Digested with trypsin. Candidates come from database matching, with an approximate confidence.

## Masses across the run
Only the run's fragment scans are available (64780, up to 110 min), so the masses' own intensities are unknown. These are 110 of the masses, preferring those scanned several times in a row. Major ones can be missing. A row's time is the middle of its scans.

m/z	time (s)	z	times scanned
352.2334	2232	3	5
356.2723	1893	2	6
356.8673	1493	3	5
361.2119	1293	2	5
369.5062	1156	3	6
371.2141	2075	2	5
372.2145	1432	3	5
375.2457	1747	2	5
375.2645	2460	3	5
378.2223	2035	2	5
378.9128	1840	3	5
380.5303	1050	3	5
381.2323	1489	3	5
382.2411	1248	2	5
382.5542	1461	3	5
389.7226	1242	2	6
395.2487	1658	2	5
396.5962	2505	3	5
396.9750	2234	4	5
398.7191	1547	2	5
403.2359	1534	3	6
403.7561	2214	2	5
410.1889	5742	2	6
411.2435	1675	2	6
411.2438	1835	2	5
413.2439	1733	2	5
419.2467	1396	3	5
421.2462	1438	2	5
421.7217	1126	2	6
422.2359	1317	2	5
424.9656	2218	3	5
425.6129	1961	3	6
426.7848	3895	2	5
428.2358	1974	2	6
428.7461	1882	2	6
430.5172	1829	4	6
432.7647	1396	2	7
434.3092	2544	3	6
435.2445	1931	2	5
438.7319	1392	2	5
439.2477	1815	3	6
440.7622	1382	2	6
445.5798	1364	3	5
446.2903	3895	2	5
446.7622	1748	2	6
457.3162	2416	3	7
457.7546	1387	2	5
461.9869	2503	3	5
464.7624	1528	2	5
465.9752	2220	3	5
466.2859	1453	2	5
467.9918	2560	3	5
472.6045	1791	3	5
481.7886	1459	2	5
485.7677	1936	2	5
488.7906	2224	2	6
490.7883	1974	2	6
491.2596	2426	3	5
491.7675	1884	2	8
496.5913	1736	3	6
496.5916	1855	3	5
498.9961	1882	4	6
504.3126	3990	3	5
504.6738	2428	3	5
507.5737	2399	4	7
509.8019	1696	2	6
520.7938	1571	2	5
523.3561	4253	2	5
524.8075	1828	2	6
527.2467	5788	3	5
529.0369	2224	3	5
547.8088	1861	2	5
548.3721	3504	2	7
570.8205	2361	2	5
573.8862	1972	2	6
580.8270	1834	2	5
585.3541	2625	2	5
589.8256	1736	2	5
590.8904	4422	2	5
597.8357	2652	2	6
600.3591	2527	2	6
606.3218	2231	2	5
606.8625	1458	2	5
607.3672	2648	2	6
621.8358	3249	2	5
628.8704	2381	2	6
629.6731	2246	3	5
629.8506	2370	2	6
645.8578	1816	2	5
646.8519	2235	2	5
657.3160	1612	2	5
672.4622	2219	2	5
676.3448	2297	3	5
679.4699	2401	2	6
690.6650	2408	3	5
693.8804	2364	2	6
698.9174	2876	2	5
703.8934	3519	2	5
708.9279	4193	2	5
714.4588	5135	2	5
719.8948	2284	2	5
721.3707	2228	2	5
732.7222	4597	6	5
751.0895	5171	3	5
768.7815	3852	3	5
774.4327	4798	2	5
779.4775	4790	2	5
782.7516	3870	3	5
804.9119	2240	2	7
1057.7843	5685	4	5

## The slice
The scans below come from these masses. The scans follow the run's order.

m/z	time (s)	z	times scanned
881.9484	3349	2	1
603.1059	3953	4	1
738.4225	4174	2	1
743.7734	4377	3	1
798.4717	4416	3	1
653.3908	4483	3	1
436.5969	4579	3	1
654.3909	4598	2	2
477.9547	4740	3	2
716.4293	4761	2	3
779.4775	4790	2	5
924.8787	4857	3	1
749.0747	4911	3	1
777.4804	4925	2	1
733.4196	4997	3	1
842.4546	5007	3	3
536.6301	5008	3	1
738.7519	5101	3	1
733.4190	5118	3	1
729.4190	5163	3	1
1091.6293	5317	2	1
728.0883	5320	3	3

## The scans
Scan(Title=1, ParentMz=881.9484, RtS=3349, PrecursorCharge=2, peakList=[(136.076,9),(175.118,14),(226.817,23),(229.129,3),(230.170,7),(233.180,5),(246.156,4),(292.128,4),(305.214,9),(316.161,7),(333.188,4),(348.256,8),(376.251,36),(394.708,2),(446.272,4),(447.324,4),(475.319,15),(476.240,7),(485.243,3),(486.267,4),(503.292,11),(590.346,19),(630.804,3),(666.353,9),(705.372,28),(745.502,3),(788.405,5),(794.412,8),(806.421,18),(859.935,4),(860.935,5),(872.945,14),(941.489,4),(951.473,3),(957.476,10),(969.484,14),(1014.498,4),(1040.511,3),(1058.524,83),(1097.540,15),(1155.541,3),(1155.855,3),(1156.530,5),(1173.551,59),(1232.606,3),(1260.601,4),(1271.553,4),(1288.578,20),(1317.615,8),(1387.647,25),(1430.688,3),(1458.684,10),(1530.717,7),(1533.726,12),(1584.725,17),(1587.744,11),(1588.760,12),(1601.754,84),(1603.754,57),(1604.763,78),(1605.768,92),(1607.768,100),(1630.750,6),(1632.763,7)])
Interpretation: (tmtpro)-AVDDTYQYGLSAR
Chance of being right: 0.99
Lower-ranked matches: none close
Labelled peaks: y(9) at 1058.52; y(10) at 1173.55; b(1) at 376.25; b(4) at 705.37; y(12) at 1387.65; y(11) at 1288.58; b(3) at 590.35; b(5) at 806.42; b(2) at 475.32; b(7) at 1097.54; y(1) at 175.12; b(6) at 969.48; parent-H2O 2+ at 872.95; y(5) at 503.29; y(8) at 957.48; y(6) at 666.35; tag ion at 305.21; imm. Y at 136.08; a(1) at 348.26; y(7) at 794.41; b(9) at 1317.62; y(3)-NH3 at 316.16; b(5)-H2O at 788.41; y(10)-NH3 at 1156.53; internal YQ at 292.13; y(2) at 246.16; a(2) at 447.32; a(6) at 941.49; b(8) at 1260.60; y(5)-NH3 at 486.27; y(4) at 446.27; y(3) at 333.19; y(11)-NH3 at 1271.55; y(2)-NH3 at 229.13; b(6)-H2O at 951.47; a(8) at 1232.61; y(9)-H2O at 1040.51; y(10)-H2O at 1155.54

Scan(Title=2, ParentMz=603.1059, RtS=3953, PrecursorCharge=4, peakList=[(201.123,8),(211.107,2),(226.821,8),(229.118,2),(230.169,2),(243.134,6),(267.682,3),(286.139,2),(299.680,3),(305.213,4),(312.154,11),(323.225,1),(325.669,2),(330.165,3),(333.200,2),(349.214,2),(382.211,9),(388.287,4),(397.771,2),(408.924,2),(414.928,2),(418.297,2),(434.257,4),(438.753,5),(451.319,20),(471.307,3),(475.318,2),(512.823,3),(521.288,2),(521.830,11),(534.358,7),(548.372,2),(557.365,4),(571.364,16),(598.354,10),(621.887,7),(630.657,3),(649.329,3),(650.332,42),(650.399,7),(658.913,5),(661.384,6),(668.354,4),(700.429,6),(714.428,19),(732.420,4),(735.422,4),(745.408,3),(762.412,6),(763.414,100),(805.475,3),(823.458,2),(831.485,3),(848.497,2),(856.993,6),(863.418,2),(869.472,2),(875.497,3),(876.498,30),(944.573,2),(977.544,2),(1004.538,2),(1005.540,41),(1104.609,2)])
Interpretation: (tmtpro)-GK(tmtpro)FTVTGQLGDVM(ox)K(tmtpro)
Chance of being right: 0.99
Lower-ranked matches: none close
Labelled peaks: y(1) at 451.32; b(8) 2+ at 714.43; b(5) 2+ at 571.36; b(4) 2+ at 521.83; y(2) at 598.35; y(2)-CH4SO at 534.36; b(6) 2+ at 621.89; b(7) 2+ at 650.40; b(11) 2+ at 856.99; tag ion at 305.21; y(2)-CH4SO 2+ at 267.68; b(3) 2+ at 471.31; y(2) 2+ at 299.68; y(5)-CH4SO at 805.48; b(4)-H2O 2+ at 512.82; b(2) 2+ at 397.77; internal LGD at 286.14; y(5) at 869.47; y(3) 2+ at 349.21

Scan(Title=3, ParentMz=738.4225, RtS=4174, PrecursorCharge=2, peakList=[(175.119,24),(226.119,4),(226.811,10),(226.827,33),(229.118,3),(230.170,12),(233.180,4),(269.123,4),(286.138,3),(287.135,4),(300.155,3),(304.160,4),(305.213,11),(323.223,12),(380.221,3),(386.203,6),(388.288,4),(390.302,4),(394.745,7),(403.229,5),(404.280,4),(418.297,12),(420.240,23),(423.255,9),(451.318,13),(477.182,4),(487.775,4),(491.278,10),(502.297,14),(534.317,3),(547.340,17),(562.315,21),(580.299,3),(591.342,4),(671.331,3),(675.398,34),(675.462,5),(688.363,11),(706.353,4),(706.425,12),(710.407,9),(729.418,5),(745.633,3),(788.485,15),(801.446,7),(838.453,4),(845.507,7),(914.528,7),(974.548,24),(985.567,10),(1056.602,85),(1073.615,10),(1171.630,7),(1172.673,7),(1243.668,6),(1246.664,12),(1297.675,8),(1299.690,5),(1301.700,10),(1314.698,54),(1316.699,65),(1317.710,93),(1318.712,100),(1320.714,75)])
Interpretation: (tmtpro)-DAALIGEVVER
Chance of being right: 0.99
Lower-ranked matches: none close
Labelled peaks: y(10) at 1056.60; b(4) at 675.40; b(7) at 974.55; y(1) at 175.12; b(1) at 420.24; b(3) at 562.32; b(5) at 788.49; y(4) at 502.30; tag ion at 305.21; y(6) at 688.36; y(9) at 985.57; b(2) at 491.28; b(8) at 1073.62; b(6) at 845.51; y(7) at 801.45; y(8) at 914.53; b(9) at 1172.67; y(3)-NH3 at 386.20; y(3) at 403.23; parent-H2O 2+ at 729.42; y(2)-NH3 at 287.14; y(2) at 304.16; a(3) at 534.32; internal IGE at 300.16; y(6)-NH3 at 671.33; internal GEV at 286.14

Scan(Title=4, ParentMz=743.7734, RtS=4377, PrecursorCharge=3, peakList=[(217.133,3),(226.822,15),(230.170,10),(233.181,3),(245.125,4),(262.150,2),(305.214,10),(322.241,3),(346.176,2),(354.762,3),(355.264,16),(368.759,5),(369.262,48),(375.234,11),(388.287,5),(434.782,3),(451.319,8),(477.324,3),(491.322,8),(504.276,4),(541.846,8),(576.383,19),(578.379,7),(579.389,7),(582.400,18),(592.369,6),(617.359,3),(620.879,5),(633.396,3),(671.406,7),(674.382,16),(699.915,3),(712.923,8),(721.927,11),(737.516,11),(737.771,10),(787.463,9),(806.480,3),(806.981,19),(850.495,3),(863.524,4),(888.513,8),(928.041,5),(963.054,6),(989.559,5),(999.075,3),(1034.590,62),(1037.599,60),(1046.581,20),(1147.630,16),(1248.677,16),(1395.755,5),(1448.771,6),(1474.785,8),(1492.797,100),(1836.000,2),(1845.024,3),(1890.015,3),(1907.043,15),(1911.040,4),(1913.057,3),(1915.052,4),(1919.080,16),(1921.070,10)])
Interpretation: (tmtpro)-K(tmtpro)PFTTGTTLGIELSR
Chance of being right: 0.99
Lower-ranked matches: none close
Labelled peaks: y(14) at 1492.80; b(1) 2+ at 369.26; y(10) at 1046.58; b(10) 2+ at 806.98; y(11) at 1147.63; y(6) at 674.38; y(12) at 1248.68; y(3) at 375.23; b(1) at 737.52; b(8) 2+ at 721.93; parent-H2O 3+ at 737.77; tag ion at 305.21; y(7) at 787.46; y(8) at 888.51; b(4) 2+ at 541.85; b(3) 2+ at 491.32; b(8)-H2O 2+ at 712.92; y(14)-H2O at 1474.79; b(7) 2+ at 671.41; b(5) 2+ at 592.37; b(12) 2+ at 928.04; y(13) at 1395.76; y(9) at 989.56; b(6) 2+ at 620.88; y(4) at 504.28; b(11) 2+ at 863.52; y(2)-NH3 at 245.13; y(5) at 617.36; y(2) at 262.15; internal PFT at 346.18

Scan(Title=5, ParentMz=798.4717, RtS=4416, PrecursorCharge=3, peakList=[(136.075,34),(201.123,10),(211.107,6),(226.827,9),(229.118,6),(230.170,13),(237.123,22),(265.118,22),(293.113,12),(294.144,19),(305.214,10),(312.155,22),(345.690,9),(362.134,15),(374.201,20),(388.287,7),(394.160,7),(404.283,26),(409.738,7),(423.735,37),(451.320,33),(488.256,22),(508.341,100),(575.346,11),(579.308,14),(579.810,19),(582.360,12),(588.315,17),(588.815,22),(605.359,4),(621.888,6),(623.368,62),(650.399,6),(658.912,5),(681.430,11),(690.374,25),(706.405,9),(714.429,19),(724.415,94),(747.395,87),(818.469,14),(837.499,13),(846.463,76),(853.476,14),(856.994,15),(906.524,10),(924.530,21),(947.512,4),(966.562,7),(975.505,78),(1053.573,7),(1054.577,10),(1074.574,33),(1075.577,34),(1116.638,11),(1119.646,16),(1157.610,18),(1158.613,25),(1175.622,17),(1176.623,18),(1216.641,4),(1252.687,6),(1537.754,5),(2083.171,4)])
Relative to scan 2, this peptide measures about 16.00 Da lighter. Shared peaks include scan 2's b(6) 2+, b(7) 2+, b(8) 2+, b(11) 2+ and y(1). Shifted by that mass: scan 2's y(2) to 582.36, y(5) to 853.48.
Interpretation: (tmtpro)-GK(tmtpro)FTVTGQLGDVMK(tmtpro)
Chance of being right: 0.90
Lower-ranked matches: none close
Labelled peaks: y(1) at 451.32; b(8) 2+ at 714.43; b(11) 2+ at 856.99; y(5) at 853.48; y(2) at 582.36; y(3) at 681.43; tag ion at 305.21; b(12) 2+ at 906.52; y(6) at 966.56; b(6) 2+ at 621.89; b(7) 2+ at 650.40; y(9) at 1252.69
Probably mixed in: (tmtpro)-VGNDGVEVTYESLTDGK(tmtpro) (3+, m/z 797.76): y(2) at 508.34; b(3) at 575.35; y(3) at 623.37; b(4) at 690.37; y(4) at 724.42; b(5) at 747.40; y(5) at 837.50; b(6) at 846.46; y(6) at 924.53; b(7) at 975.51; y(7) at 1053.57; b(8) at 1074.57; b(9) at 1175.62; y(8) at 1216.64

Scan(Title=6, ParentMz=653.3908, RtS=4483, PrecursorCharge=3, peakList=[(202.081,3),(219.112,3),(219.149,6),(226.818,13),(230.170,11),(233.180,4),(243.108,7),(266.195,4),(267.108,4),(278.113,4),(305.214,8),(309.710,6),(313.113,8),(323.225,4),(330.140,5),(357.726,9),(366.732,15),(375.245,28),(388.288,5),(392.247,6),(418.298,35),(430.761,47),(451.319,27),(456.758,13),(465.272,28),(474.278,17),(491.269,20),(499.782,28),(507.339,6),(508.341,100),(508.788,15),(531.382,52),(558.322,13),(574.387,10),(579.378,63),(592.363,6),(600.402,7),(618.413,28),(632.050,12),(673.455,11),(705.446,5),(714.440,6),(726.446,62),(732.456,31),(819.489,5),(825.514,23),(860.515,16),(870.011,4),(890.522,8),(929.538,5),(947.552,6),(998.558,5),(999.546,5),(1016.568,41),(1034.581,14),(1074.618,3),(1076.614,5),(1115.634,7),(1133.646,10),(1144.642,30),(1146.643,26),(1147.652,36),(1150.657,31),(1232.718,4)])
Interpretation: (tmtpro)-ILSNQSSVVFAGK(tmtpro)
Chance of being right: 0.99
Lower-ranked matches: none close
Labelled peaks: y(2) at 508.34; y(3) at 579.38; y(4) at 726.45; b(2) at 531.38; b(7)-H2O at 1016.57; b(1) at 418.30; b(4) at 732.46; b(3) at 618.41; y(1) at 451.32; y(5) at 825.51; b(5) at 860.52; b(7) at 1034.58; b(8) at 1133.65; tag ion at 305.21; b(3)-H2O at 600.40; internal NQ at 243.11; b(8)-H2O at 1115.63; b(6) at 947.55; b(4)-H2O at 714.44; internal SNQ at 330.14; b(6)-H2O at 929.54; b(9) at 1232.72; internal FA at 219.11; internal SN at 202.08

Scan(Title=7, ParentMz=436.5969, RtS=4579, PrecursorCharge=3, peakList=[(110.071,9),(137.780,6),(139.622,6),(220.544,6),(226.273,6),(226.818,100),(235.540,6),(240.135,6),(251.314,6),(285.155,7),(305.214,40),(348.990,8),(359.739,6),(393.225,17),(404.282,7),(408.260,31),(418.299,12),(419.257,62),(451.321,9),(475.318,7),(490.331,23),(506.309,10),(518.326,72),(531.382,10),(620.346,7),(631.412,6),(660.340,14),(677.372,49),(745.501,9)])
Interpretation: (tmtpro)-NVIGNIFAR
Chance of being right: 0.99
Lower-ranked matches: none close
Labelled peaks: b(2) at 518.33; b(1) at 419.26; y(6) at 677.37; tag ion at 305.21; a(2) at 490.33; y(3) at 393.23; y(6)-NH3 at 660.34; y(4) at 506.31; internal IGN at 285.16; y(5) at 620.35; b(3) at 631.41

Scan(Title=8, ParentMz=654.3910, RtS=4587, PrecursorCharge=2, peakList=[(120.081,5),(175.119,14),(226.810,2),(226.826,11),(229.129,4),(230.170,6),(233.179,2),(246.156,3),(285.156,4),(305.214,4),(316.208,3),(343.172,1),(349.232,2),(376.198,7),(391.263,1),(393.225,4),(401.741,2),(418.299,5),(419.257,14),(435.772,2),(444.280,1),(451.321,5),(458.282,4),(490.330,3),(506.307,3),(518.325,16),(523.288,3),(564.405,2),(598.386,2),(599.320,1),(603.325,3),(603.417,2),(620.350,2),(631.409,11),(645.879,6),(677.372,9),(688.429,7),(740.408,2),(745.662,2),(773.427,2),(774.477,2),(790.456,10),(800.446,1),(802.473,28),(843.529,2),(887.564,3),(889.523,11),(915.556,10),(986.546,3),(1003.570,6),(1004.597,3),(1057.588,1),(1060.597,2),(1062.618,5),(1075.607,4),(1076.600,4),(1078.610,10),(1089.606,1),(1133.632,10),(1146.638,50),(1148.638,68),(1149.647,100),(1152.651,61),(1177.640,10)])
The same neutral mass as scan 7, at another charge and at about the same time. Shared peaks include that scan's b(1), b(2), b(3), y(3), y(4), y(5) and y(6).
Interpretation: (tmtpro)-NVIGNIFAR
Chance of being right: 0.99
Lower-ranked matches: none close
Labelled peaks: b(5) at 802.47; b(2) at 518.33; y(1) at 175.12; b(1) at 419.26; b(3) at 631.41; y(8) at 889.52; b(6) at 915.56; y(7) at 790.46; y(6) at 677.37; b(4) at 688.43; y(3)-NH3 at 376.20; parent-NH3 2+ at 645.88; b(7) at 1062.62; imm. F at 120.08; tag ion at 305.21; y(2)-NH3 at 229.13; y(3) at 393.23; internal IGN at 285.16; a(2) at 490.33; y(5)-NH3 at 603.33; y(2) at 246.16; a(6) at 887.56; y(4) at 506.31; a(5) at 774.48; a(3) at 603.42; y(5) at 620.35; y(7)-NH3 at 773.43; a(1) at 391.26

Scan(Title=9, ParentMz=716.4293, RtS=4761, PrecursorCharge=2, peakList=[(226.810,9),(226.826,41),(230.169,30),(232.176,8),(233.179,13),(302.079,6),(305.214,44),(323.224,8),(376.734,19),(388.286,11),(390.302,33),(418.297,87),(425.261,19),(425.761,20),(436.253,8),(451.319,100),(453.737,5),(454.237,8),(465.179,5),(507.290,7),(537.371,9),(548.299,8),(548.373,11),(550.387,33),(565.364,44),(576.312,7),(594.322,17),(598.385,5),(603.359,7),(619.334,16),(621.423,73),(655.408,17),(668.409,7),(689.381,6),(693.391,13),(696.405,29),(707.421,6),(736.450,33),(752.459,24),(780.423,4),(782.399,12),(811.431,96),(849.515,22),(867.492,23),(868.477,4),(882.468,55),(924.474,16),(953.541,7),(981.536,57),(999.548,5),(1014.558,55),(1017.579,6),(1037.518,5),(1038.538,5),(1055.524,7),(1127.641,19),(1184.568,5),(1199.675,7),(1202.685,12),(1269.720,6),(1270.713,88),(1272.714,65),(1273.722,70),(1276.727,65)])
Interpretation: (tmtpro)-LFMDAVK(tmtpro)
Chance of being right: 0.99
Lower-ranked matches: none close
Labelled peaks: y(1) at 451.32; b(4) at 811.43; b(1) at 418.30; y(3) at 621.42; b(6) at 981.54; y(6) at 1014.56; b(5) at 882.47; b(2) at 565.36; tag ion at 305.21; a(1) at 390.30; y(4) at 736.45; y(2) at 550.39; b(3) at 696.41; y(5) at 867.49; a(2) at 537.37; a(6) at 953.54; a(3) at 668.41; parent-H2O 2+ at 707.42; internal FMDA at 465.18
Probably mixed in: (tmtpro)-MASVSSGMQLPPGFK(tmtpro) (3+, m/z 715.73): b(2) at 507.29; b(3) at 594.32; y(2) at 598.39; y(3) at 655.41; b(4) at 693.39; y(4) at 752.46; b(5) at 780.42; y(5) at 849.52; b(7) at 924.47

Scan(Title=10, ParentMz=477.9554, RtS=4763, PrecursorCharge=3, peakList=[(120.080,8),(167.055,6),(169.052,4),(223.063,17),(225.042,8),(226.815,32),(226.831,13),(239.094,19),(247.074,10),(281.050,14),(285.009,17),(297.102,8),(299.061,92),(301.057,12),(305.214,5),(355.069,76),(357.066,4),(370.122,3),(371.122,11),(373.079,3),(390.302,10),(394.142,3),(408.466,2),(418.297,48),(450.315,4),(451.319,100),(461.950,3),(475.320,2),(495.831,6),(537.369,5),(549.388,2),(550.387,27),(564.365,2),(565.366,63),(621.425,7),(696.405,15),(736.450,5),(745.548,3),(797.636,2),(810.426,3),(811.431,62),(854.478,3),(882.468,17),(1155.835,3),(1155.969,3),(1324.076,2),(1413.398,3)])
Same neutral mass as scan 9, in a different charge state and at about the same time. Recurring here: that scan's b(2), b(3), b(4), b(5), y(1), y(2), y(3) and y(4).
Interpretation: (tmtpro)-LFMDAVK(tmtpro)
Chance of being right: 0.99
Lower-ranked matches: none close
Labelled peaks: y(1) at 451.32; b(2) at 565.37; b(4) at 811.43; b(1) at 418.30; y(2) at 550.39; b(5) at 882.47; b(3) at 696.41; a(1) at 390.30; internal MD at 247.07; imm. F at 120.08; y(3) at 621.43; tag ion at 305.21; a(2) at 537.37; y(4) at 736.45; a(5) at 854.48; internal FMD at 394.14

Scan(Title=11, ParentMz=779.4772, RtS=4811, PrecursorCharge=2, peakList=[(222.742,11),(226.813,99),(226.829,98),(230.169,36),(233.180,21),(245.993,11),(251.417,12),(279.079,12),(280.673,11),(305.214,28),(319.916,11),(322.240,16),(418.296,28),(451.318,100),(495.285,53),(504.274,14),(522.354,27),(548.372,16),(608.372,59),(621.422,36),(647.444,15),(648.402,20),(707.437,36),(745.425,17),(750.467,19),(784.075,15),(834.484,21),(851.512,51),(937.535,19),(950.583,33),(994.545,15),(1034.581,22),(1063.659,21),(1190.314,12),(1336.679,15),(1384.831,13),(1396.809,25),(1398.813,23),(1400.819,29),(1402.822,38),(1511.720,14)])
Interpretation: (tmtpro)-W(kyn)LVTEGLK(tmtpro)
Chance of being right: 0.90
Lower-ranked matches: none close
Labelled peaks: y(1) at 451.32; b(2) at 608.37; b(1) at 495.29; y(5) at 851.51; y(3) at 621.42; b(3) at 707.44; y(6) at 950.58; tag ion at 305.21; y(7) at 1063.66; y(5)-NH3 at 834.48; y(4) at 750.47; b(5) at 937.54; b(6) at 994.55

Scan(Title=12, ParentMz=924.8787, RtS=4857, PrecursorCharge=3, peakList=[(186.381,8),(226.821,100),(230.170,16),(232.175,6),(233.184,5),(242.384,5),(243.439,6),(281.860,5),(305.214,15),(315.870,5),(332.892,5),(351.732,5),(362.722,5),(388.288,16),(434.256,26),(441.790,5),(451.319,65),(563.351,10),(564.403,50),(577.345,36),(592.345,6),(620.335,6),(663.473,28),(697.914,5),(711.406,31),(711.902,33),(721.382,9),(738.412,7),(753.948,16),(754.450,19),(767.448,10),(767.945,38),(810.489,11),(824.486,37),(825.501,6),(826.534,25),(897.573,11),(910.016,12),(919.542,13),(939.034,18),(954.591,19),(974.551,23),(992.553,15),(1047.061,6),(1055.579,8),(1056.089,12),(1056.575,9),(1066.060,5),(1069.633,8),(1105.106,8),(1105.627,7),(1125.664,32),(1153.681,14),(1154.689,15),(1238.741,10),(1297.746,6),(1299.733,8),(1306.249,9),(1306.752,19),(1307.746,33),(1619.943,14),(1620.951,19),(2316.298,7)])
Interpretation: (tmtpro)-EWTK(tmtpro)PGNLIGNGAYVLK(tmtpro)
Chance of being right: 0.99
Lower-ranked matches: none close
Labelled peaks: y(1) at 451.32; y(2) at 564.40; b(8) 2+ at 767.95; b(9) 2+ at 824.49; b(4) 2+ at 577.35; b(6) at 1307.75; b(7) 2+ iso1 at 711.90; y(8) at 1125.66; b(7) 2+ at 711.41; y(3) at 663.47; b(1) at 434.26; y(4) at 826.53; y(13) iso1 at 1620.95; y(6) at 954.59; tag ion at 305.21; b(4) iso1 at 1154.69; y(13) at 1619.94; b(4) at 1153.68; b(14) 2+ iso1 at 1056.09; b(11) 2+ at 910.02; y(5) at 897.57; y(9) at 1238.74; b(3) at 721.38; b(14) 2+ at 1055.58; b(15) 2+ at 1105.11; a(2) at 592.35; b(2) at 620.34; b(14)-NH3 2+ at 1047.06

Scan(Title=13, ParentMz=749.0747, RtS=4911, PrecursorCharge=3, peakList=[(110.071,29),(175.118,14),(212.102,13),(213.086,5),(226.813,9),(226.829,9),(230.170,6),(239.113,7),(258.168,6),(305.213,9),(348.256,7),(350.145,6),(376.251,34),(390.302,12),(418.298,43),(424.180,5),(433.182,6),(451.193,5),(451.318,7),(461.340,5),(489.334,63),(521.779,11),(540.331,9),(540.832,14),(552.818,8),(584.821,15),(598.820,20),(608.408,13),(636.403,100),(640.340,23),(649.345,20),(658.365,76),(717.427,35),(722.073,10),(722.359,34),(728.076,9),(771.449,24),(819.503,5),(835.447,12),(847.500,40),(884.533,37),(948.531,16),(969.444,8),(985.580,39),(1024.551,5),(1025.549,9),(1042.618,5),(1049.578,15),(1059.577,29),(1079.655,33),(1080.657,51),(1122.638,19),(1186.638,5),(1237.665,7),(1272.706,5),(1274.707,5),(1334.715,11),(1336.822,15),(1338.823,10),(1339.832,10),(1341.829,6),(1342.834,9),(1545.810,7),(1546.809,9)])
Interpretation: (tmtpro)-AIFPNPDHTLLPGM(ox)FVR
Chance of being right: 0.99
Lower-ranked matches: none close
Labelled peaks: b(3) at 636.40; y(6)-CH4SO at 658.37; b(2) at 489.33; b(5) at 847.50; y(9)-CH4SO at 985.58; y(8)-CH4SO at 884.53; b(1) at 376.25; y(6) at 722.36; imm. H at 110.07; b(7) at 1059.58; y(7)-CH4SO at 771.45; b(9)-H2O 2+ at 640.34; b(9) 2+ at 649.35; b(8) 2+ at 598.82; y(10)-CH4SO at 1122.64; y(8) at 948.53; y(9) at 1049.58; y(10)-H2O 2+ at 584.82; y(1) at 175.12; internal PN at 212.10; a(3) at 608.41; y(7) at 835.45; y(12)-CH4SO at 1334.72; tag ion at 305.21; y(14)-CH4SO iso1 at 1546.81; internal HT at 239.11; y(14)-CH4SO at 1545.81; a(1) at 348.26; y(11)-CH4SO at 1237.67; internal PDH at 350.15; a(2) at 461.34; y(10) at 1186.64; internal PNPD at 424.18; internal PDHT at 451.19; internal PD at 213.09; a(5) at 819.50

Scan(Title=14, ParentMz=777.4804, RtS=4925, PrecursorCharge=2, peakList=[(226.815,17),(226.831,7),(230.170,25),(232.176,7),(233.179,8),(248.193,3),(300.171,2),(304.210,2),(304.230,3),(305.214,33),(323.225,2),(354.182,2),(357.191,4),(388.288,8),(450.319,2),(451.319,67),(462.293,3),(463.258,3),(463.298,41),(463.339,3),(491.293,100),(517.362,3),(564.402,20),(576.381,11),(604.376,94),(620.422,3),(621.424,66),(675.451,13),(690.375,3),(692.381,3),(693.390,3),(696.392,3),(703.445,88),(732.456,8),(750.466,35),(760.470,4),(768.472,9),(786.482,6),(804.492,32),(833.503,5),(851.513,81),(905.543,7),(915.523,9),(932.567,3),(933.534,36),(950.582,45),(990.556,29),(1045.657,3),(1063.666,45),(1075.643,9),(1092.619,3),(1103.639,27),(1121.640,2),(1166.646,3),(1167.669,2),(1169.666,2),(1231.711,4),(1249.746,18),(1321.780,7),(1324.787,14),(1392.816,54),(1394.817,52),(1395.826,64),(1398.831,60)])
Compared with scan 11, the neutral mass is about 3.99 Da lighter. The peaks in common include that scan's y(1), y(3), y(4), y(5), y(6) and y(7). Shifted by that mass: scan 11's b(1) to 491.29, b(2) to 604.38, b(3) to 703.45, b(5) to 933.53, b(6) to 990.56.
Interpretation: (tmtpro)-WLVTEGLK(tmtpro)
Chance of being right: 0.99
Lower-ranked matches: none close
Labelled peaks: b(1) at 491.29; b(2) at 604.38; b(3) at 703.45; y(5) at 851.51; y(1) at 451.32; y(3) at 621.42; y(6) at 950.58; y(7) at 1063.67; a(1) at 463.30; b(5) at 933.53; y(4) at 750.47; tag ion at 305.21; b(4) at 804.49; b(6) at 990.56; b(7) at 1103.64; y(2) at 564.40; a(3) at 675.45; a(2) at 576.38; parent-H2O 2+ at 768.47; a(7) at 1075.64; b(5)-H2O at 915.52; y(4)-H2O at 732.46; a(5) at 905.54; b(4)-H2O at 786.48; y(5)-H2O at 833.50; y(6)-H2O at 932.57; y(7)-H2O at 1045.66

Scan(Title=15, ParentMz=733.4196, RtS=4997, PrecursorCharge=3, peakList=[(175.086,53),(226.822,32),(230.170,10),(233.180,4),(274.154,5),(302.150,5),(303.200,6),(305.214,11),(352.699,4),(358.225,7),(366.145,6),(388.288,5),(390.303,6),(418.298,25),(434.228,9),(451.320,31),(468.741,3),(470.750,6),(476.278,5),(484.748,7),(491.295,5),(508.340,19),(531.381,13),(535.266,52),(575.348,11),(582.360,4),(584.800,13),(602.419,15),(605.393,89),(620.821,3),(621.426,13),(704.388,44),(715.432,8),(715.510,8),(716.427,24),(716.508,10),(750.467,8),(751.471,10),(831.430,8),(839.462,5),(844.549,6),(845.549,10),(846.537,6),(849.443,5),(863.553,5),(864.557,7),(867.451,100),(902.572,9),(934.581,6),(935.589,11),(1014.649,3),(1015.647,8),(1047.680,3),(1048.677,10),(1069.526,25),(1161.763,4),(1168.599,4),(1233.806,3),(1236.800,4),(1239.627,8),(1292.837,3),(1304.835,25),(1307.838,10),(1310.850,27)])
Interpretation: (tmtpro)-GNVEYW(ox)VALIQPGK(tmtpro)
Chance of being right: 0.90
Lower-ranked matches: none close
Labelled peaks: b(5) at 867.45; y(3) at 605.39; b(4) at 704.39; y(1) at 451.32; b(6) at 1069.53; y(4)-NH3 at 716.43; y(2) at 508.34; b(3) at 575.35; tag ion at 305.21; b(8) at 1239.63; internal YW(ox) at 366.15; y(3) 2+ at 303.20; y(5) at 846.54; internal W(ox)V at 302.15; b(5)-H2O at 849.44; a(5) at 839.46; b(2) at 476.28; internal W(ox)V-CO at 274.15; b(7) at 1168.60

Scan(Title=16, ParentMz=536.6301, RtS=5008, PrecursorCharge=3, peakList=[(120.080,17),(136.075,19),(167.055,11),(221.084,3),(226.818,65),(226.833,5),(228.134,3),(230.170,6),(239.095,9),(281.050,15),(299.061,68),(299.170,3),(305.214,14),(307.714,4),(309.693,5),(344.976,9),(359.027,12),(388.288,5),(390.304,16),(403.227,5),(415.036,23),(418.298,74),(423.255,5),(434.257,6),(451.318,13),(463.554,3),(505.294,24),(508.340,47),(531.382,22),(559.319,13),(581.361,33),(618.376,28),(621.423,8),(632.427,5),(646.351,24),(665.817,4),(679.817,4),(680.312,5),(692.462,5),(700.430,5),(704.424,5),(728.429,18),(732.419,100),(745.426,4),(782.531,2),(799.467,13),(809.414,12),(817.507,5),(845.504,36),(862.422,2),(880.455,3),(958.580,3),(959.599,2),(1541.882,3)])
Interpretation: (tmtpro)-LYFAYSGVLDR
Chance of being right: 0.99
Lower-ranked matches: none close
Labelled peaks: b(1) at 418.30; b(2) at 581.36; y(6) at 646.35; imm. Y at 136.08; b(3) at 728.43; imm. F at 120.08; a(1) at 390.30; tag ion at 305.21; b(4) at 799.47; y(5) at 559.32; y(7) at 809.41; y(3) at 403.23; a(3) at 700.43; y(8) at 880.46

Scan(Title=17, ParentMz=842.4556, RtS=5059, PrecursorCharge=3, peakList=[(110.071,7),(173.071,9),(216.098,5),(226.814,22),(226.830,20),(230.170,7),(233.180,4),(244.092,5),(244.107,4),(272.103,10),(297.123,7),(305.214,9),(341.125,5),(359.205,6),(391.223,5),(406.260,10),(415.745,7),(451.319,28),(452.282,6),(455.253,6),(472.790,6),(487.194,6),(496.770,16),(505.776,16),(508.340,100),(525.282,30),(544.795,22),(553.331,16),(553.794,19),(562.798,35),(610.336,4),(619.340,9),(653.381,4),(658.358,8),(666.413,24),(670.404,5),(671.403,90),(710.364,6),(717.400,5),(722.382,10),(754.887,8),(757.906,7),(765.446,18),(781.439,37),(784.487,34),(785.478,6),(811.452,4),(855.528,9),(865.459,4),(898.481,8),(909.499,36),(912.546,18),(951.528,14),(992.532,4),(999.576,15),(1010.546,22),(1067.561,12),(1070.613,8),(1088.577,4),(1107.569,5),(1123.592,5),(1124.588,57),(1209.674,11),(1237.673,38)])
Interpretation: (tmtpro)-EALFWHVQQALSASN(deam)SK(tmtpro)
Chance of being right: 0.70
Lower-ranked matches: none close
Labelled peaks: y(1) at 451.32; b(6) 2+ at 544.80; b(4) at 765.45; b(5) at 951.53; b(9) 2+ at 722.38; a(1) at 406.26; tag ion at 305.21; y(6) at 898.48; b(8) 2+ at 658.36; b(10) 2+ at 757.91; imm. H at 110.07; b(6) at 1088.58; y(3) at 653.38; y(5) at 811.45

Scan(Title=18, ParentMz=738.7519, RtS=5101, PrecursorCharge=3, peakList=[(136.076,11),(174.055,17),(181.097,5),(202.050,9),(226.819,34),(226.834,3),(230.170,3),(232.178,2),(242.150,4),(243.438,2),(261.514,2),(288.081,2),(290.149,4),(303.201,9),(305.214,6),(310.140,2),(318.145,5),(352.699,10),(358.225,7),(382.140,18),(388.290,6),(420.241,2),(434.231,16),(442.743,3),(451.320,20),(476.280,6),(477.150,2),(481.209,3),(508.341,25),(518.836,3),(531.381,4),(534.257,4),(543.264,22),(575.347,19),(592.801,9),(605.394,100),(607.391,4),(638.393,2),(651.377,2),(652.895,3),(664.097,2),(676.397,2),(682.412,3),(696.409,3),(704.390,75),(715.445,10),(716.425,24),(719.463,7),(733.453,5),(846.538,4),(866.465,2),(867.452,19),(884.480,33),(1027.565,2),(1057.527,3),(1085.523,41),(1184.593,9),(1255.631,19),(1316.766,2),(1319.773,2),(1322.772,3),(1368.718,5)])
Relative to scan 15, this peptide measures about 16.00 Da heavier. Recurring here: scan 15's b(3), b(4), b(5), y(1), y(2), y(3), y(3) 2+ and y(5). Moved by the same mass: that scan's b(6) to 1085.52, b(7) to 1184.59, b(8) to 1255.63.
Interpretation: (tmtpro)-GNVEYW(diox)VALIQPGK(tmtpro)
Chance of being right: 0.90
Lower-ranked matches: none close
Labelled peaks: y(3) at 605.39; b(4) at 704.39; b(6) at 1085.52; y(2) at 508.34; y(4)-NH3 at 716.43; y(1) at 451.32; b(3) at 575.35; b(8) at 1255.63; b(5) at 867.45; internal YW(diox) at 382.14; imm. Y at 136.08; y(4)-H2O at 715.45; b(7) at 1184.59; y(3) 2+ at 303.20; tag ion at 305.21; b(2) at 476.28; y(4) at 733.45; internal W(diox)V at 318.15; b(9) at 1368.72; internal IQ at 242.15; internal W(diox)V-CO at 290.15; y(5) at 846.54; internal YW(diox)V at 481.21; a(6) at 1057.53; a(4) at 676.40

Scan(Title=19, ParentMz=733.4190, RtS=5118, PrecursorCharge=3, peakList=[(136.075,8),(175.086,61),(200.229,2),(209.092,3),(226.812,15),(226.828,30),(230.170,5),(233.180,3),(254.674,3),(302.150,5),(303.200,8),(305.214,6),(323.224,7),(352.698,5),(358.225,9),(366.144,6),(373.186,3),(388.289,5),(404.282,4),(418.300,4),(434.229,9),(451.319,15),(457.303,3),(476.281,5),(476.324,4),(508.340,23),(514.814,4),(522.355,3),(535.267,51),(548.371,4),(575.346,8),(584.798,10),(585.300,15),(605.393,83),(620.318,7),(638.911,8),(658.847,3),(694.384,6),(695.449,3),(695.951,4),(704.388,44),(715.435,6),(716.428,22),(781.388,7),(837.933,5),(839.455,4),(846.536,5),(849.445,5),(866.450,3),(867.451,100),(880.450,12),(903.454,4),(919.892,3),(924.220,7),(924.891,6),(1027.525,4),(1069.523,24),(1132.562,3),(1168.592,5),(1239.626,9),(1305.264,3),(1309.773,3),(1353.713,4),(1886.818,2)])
The same precursor as scan 15, but 2 min later. Recurring here: that scan's b(6), b(7), b(8), y(1), y(2), y(3), y(3) 2+ and y(5).
Interpretation: (tmtpro)-GNVEYW(ox)VALIQPGK(tmtpro)
Chance of being right: 0.90
Lower-ranked matches: none close
Labelled peaks: b(5) at 867.45; y(3) at 605.39; b(4) at 704.39; b(6) at 1069.52; y(2) at 508.34; y(4)-NH3 at 716.43; y(1) at 451.32; b(8) at 1239.63; b(3) at 575.35; imm. Y at 136.08; y(3) 2+ at 303.20; tag ion at 305.21; internal YW(ox) at 366.14; b(7) at 1168.59; b(2) at 476.28; y(5) at 846.54; internal W(ox)V at 302.15; b(5)-H2O at 849.45; a(5) at 839.46; internal W(ox)VA at 373.19; y(2) 2+ at 254.67

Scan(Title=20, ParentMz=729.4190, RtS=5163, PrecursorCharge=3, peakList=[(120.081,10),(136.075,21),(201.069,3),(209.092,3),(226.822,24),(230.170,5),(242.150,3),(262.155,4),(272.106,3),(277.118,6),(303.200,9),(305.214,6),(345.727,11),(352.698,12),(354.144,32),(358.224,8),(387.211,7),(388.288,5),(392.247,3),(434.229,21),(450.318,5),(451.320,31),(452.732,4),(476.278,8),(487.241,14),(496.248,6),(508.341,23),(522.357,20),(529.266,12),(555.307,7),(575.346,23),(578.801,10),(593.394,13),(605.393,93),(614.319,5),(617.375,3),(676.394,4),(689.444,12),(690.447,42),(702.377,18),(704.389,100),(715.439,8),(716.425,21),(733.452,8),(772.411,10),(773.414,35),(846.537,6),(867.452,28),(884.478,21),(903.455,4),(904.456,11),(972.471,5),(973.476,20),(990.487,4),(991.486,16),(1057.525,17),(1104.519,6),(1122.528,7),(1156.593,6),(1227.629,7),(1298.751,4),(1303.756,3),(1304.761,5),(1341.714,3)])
Compared with scan 19, this peptide measures about 12.00 Da lighter. Shared peaks include scan 19's b(3), b(4), b(5), y(1), y(2), y(3), y(3) 2+ and y(5). Shifted by that mass: that scan's b(6) to 1057.53, b(7) to 1156.59, b(8) to 1227.63.
Interpretation: (tmtpro)-GNVEYW(kyn)VALIQPGK(tmtpro)
Chance of being right: 0.90
Lower-ranked matches: none close
Labelled peaks: b(4) at 704.39; y(3) at 605.39; internal YW(kyn) at 354.14; y(1) at 451.32; b(5) at 867.45; b(3) at 575.35; y(2) at 508.34; imm. Y at 136.08; y(4)-NH3 at 716.43; b(6) at 1057.53; y(3) 2+ at 303.20; b(2) at 476.28; y(4)-H2O at 715.44; y(4) at 733.45; b(8) at 1227.63; tag ion at 305.21; b(7) at 1156.59; y(5) at 846.54; a(4) at 676.39; internal IQ at 242.15

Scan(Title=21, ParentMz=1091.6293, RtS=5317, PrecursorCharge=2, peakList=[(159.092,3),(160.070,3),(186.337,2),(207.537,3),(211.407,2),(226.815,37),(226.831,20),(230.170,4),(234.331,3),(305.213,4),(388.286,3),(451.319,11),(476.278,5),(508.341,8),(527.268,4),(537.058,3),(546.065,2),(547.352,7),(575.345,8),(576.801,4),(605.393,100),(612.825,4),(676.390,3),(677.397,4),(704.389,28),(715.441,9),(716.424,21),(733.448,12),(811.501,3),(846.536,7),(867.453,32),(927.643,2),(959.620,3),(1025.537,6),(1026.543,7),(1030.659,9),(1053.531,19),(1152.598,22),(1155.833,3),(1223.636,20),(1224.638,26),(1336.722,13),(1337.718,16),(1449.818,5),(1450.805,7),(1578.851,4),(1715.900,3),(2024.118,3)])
Relative to scan 20, this peptide measures about 3.99 Da lighter. Recurring here: that scan's b(3), b(4), b(5), y(1), y(2), y(3), y(4) and y(5). Moved by the same mass: that scan's b(6) to 1053.53, b(7) to 1152.60, b(8) to 1223.64.
Interpretation: (tmtpro)-GNVEYWVALIQPGK(tmtpro)
Chance of being right: 0.99
Lower-ranked matches: none close
Labelled peaks: y(3) at 605.39; b(5) at 867.45; b(4) at 704.39; b(8) iso1 at 1224.64; b(7) at 1152.60; y(4)-NH3 at 716.42; b(8) at 1223.64; b(6) at 1053.53; b(9) iso1 at 1337.72; b(9) at 1336.72; y(4) at 733.45; y(1) at 451.32; y(4)-H2O at 715.44; y(7) at 1030.66; y(2) at 508.34; b(3) at 575.35; a(6) iso1 at 1026.54; a(3) at 547.35; y(5) at 846.54; a(6) at 1025.54; b(2) at 476.28; tag ion at 305.21; imm. W at 159.09; y(6) at 959.62; a(4) at 676.39

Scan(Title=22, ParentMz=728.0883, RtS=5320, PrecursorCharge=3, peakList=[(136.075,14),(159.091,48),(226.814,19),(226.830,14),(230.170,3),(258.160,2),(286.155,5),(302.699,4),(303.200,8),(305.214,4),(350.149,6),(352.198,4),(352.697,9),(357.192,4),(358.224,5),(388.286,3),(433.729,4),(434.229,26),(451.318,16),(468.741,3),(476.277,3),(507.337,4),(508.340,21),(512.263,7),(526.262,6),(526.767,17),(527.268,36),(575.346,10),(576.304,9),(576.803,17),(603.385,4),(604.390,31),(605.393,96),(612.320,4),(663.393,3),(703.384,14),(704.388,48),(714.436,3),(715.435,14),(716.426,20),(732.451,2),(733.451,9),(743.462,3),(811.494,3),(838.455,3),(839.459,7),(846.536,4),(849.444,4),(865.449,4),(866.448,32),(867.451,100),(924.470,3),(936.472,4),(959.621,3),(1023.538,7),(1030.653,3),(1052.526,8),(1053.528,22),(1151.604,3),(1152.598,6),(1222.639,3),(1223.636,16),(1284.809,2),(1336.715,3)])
Same neutral mass as scan 21, at another charge and at about the same time. The peaks in common include that scan's b(9), y(1), y(2), y(3), y(4), y(5), y(6) and y(7).
Interpretation: (tmtpro)-GNVEYWVALIQPGK(tmtpro)
Chance of being right: 0.99
Lower-ranked matches: none close
Labelled peaks: b(5) at 867.45; y(3) at 605.39; imm. W at 159.09; b(4) at 704.39; b(6) at 1053.53; y(2) at 508.34; y(4)-NH3 at 716.43; b(8) at 1223.64; y(1) at 451.32; imm. Y at 136.08; b(3) at 575.35; y(4) at 733.45; y(3) 2+ at 303.20; a(5) at 839.46; internal YW at 350.15; b(7) at 1152.60; internal WV at 286.16; internal WVA at 357.19; b(5)-H2O at 849.44; y(5) at 846.54; tag ion at 305.21; b(2) at 476.28; y(6) at 959.62; y(7) at 1030.65; b(9) at 1336.72; internal WV-CO at 258.16

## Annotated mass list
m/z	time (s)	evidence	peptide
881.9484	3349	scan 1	(tmtpro)-AVDDTYQYGLSAR
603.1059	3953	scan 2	(tmtpro)-GK(tmtpro)FTVTGQLGDVM(ox)K(tmtpro)
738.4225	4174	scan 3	(tmtpro)-DAALIGEVVER
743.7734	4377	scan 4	(tmtpro)-K(tmtpro)PFTTGTTLGIELSR
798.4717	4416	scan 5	(tmtpro)-GK(tmtpro)FTVTGQLGDVMK(tmtpro)
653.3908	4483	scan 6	(tmtpro)-ILSNQSSVVFAGK(tmtpro)
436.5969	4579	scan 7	(tmtpro)-NVIGNIFAR
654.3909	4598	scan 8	(tmtpro)-NVIGNIFAR
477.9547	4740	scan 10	(tmtpro)-LFMDAVK(tmtpro)
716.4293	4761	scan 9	(tmtpro)-LFMDAVK(tmtpro)
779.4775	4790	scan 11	(tmtpro)-W(kyn)LVTEGLK(tmtpro)
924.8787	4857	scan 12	(tmtpro)-EWTK(tmtpro)PGNLIGNGAYVLK(tmtpro)
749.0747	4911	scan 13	(tmtpro)-AIFPNPDHTLLPGM(ox)FVR
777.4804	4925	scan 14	(tmtpro)-WLVTEGLK(tmtpro)
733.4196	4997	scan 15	(tmtpro)-GNVEYW(ox)VALIQPGK(tmtpro)
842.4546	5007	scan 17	(tmtpro)-EALFWHVQQALSASN(deam)SK(tmtpro) (uncertain)
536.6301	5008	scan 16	(tmtpro)-LYFAYSGVLDR
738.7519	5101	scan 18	(tmtpro)-GNVEYW(diox)VALIQPGK(tmtpro)
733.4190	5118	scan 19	(tmtpro)-GNVEYW(ox)VALIQPGK(tmtpro)
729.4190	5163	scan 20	(tmtpro)-GNVEYW(kyn)VALIQPGK(tmtpro)
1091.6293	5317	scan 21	(tmtpro)-GNVEYWVALIQPGK(tmtpro)
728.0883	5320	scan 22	(tmtpro)-GNVEYWVALIQPGK(tmtpro)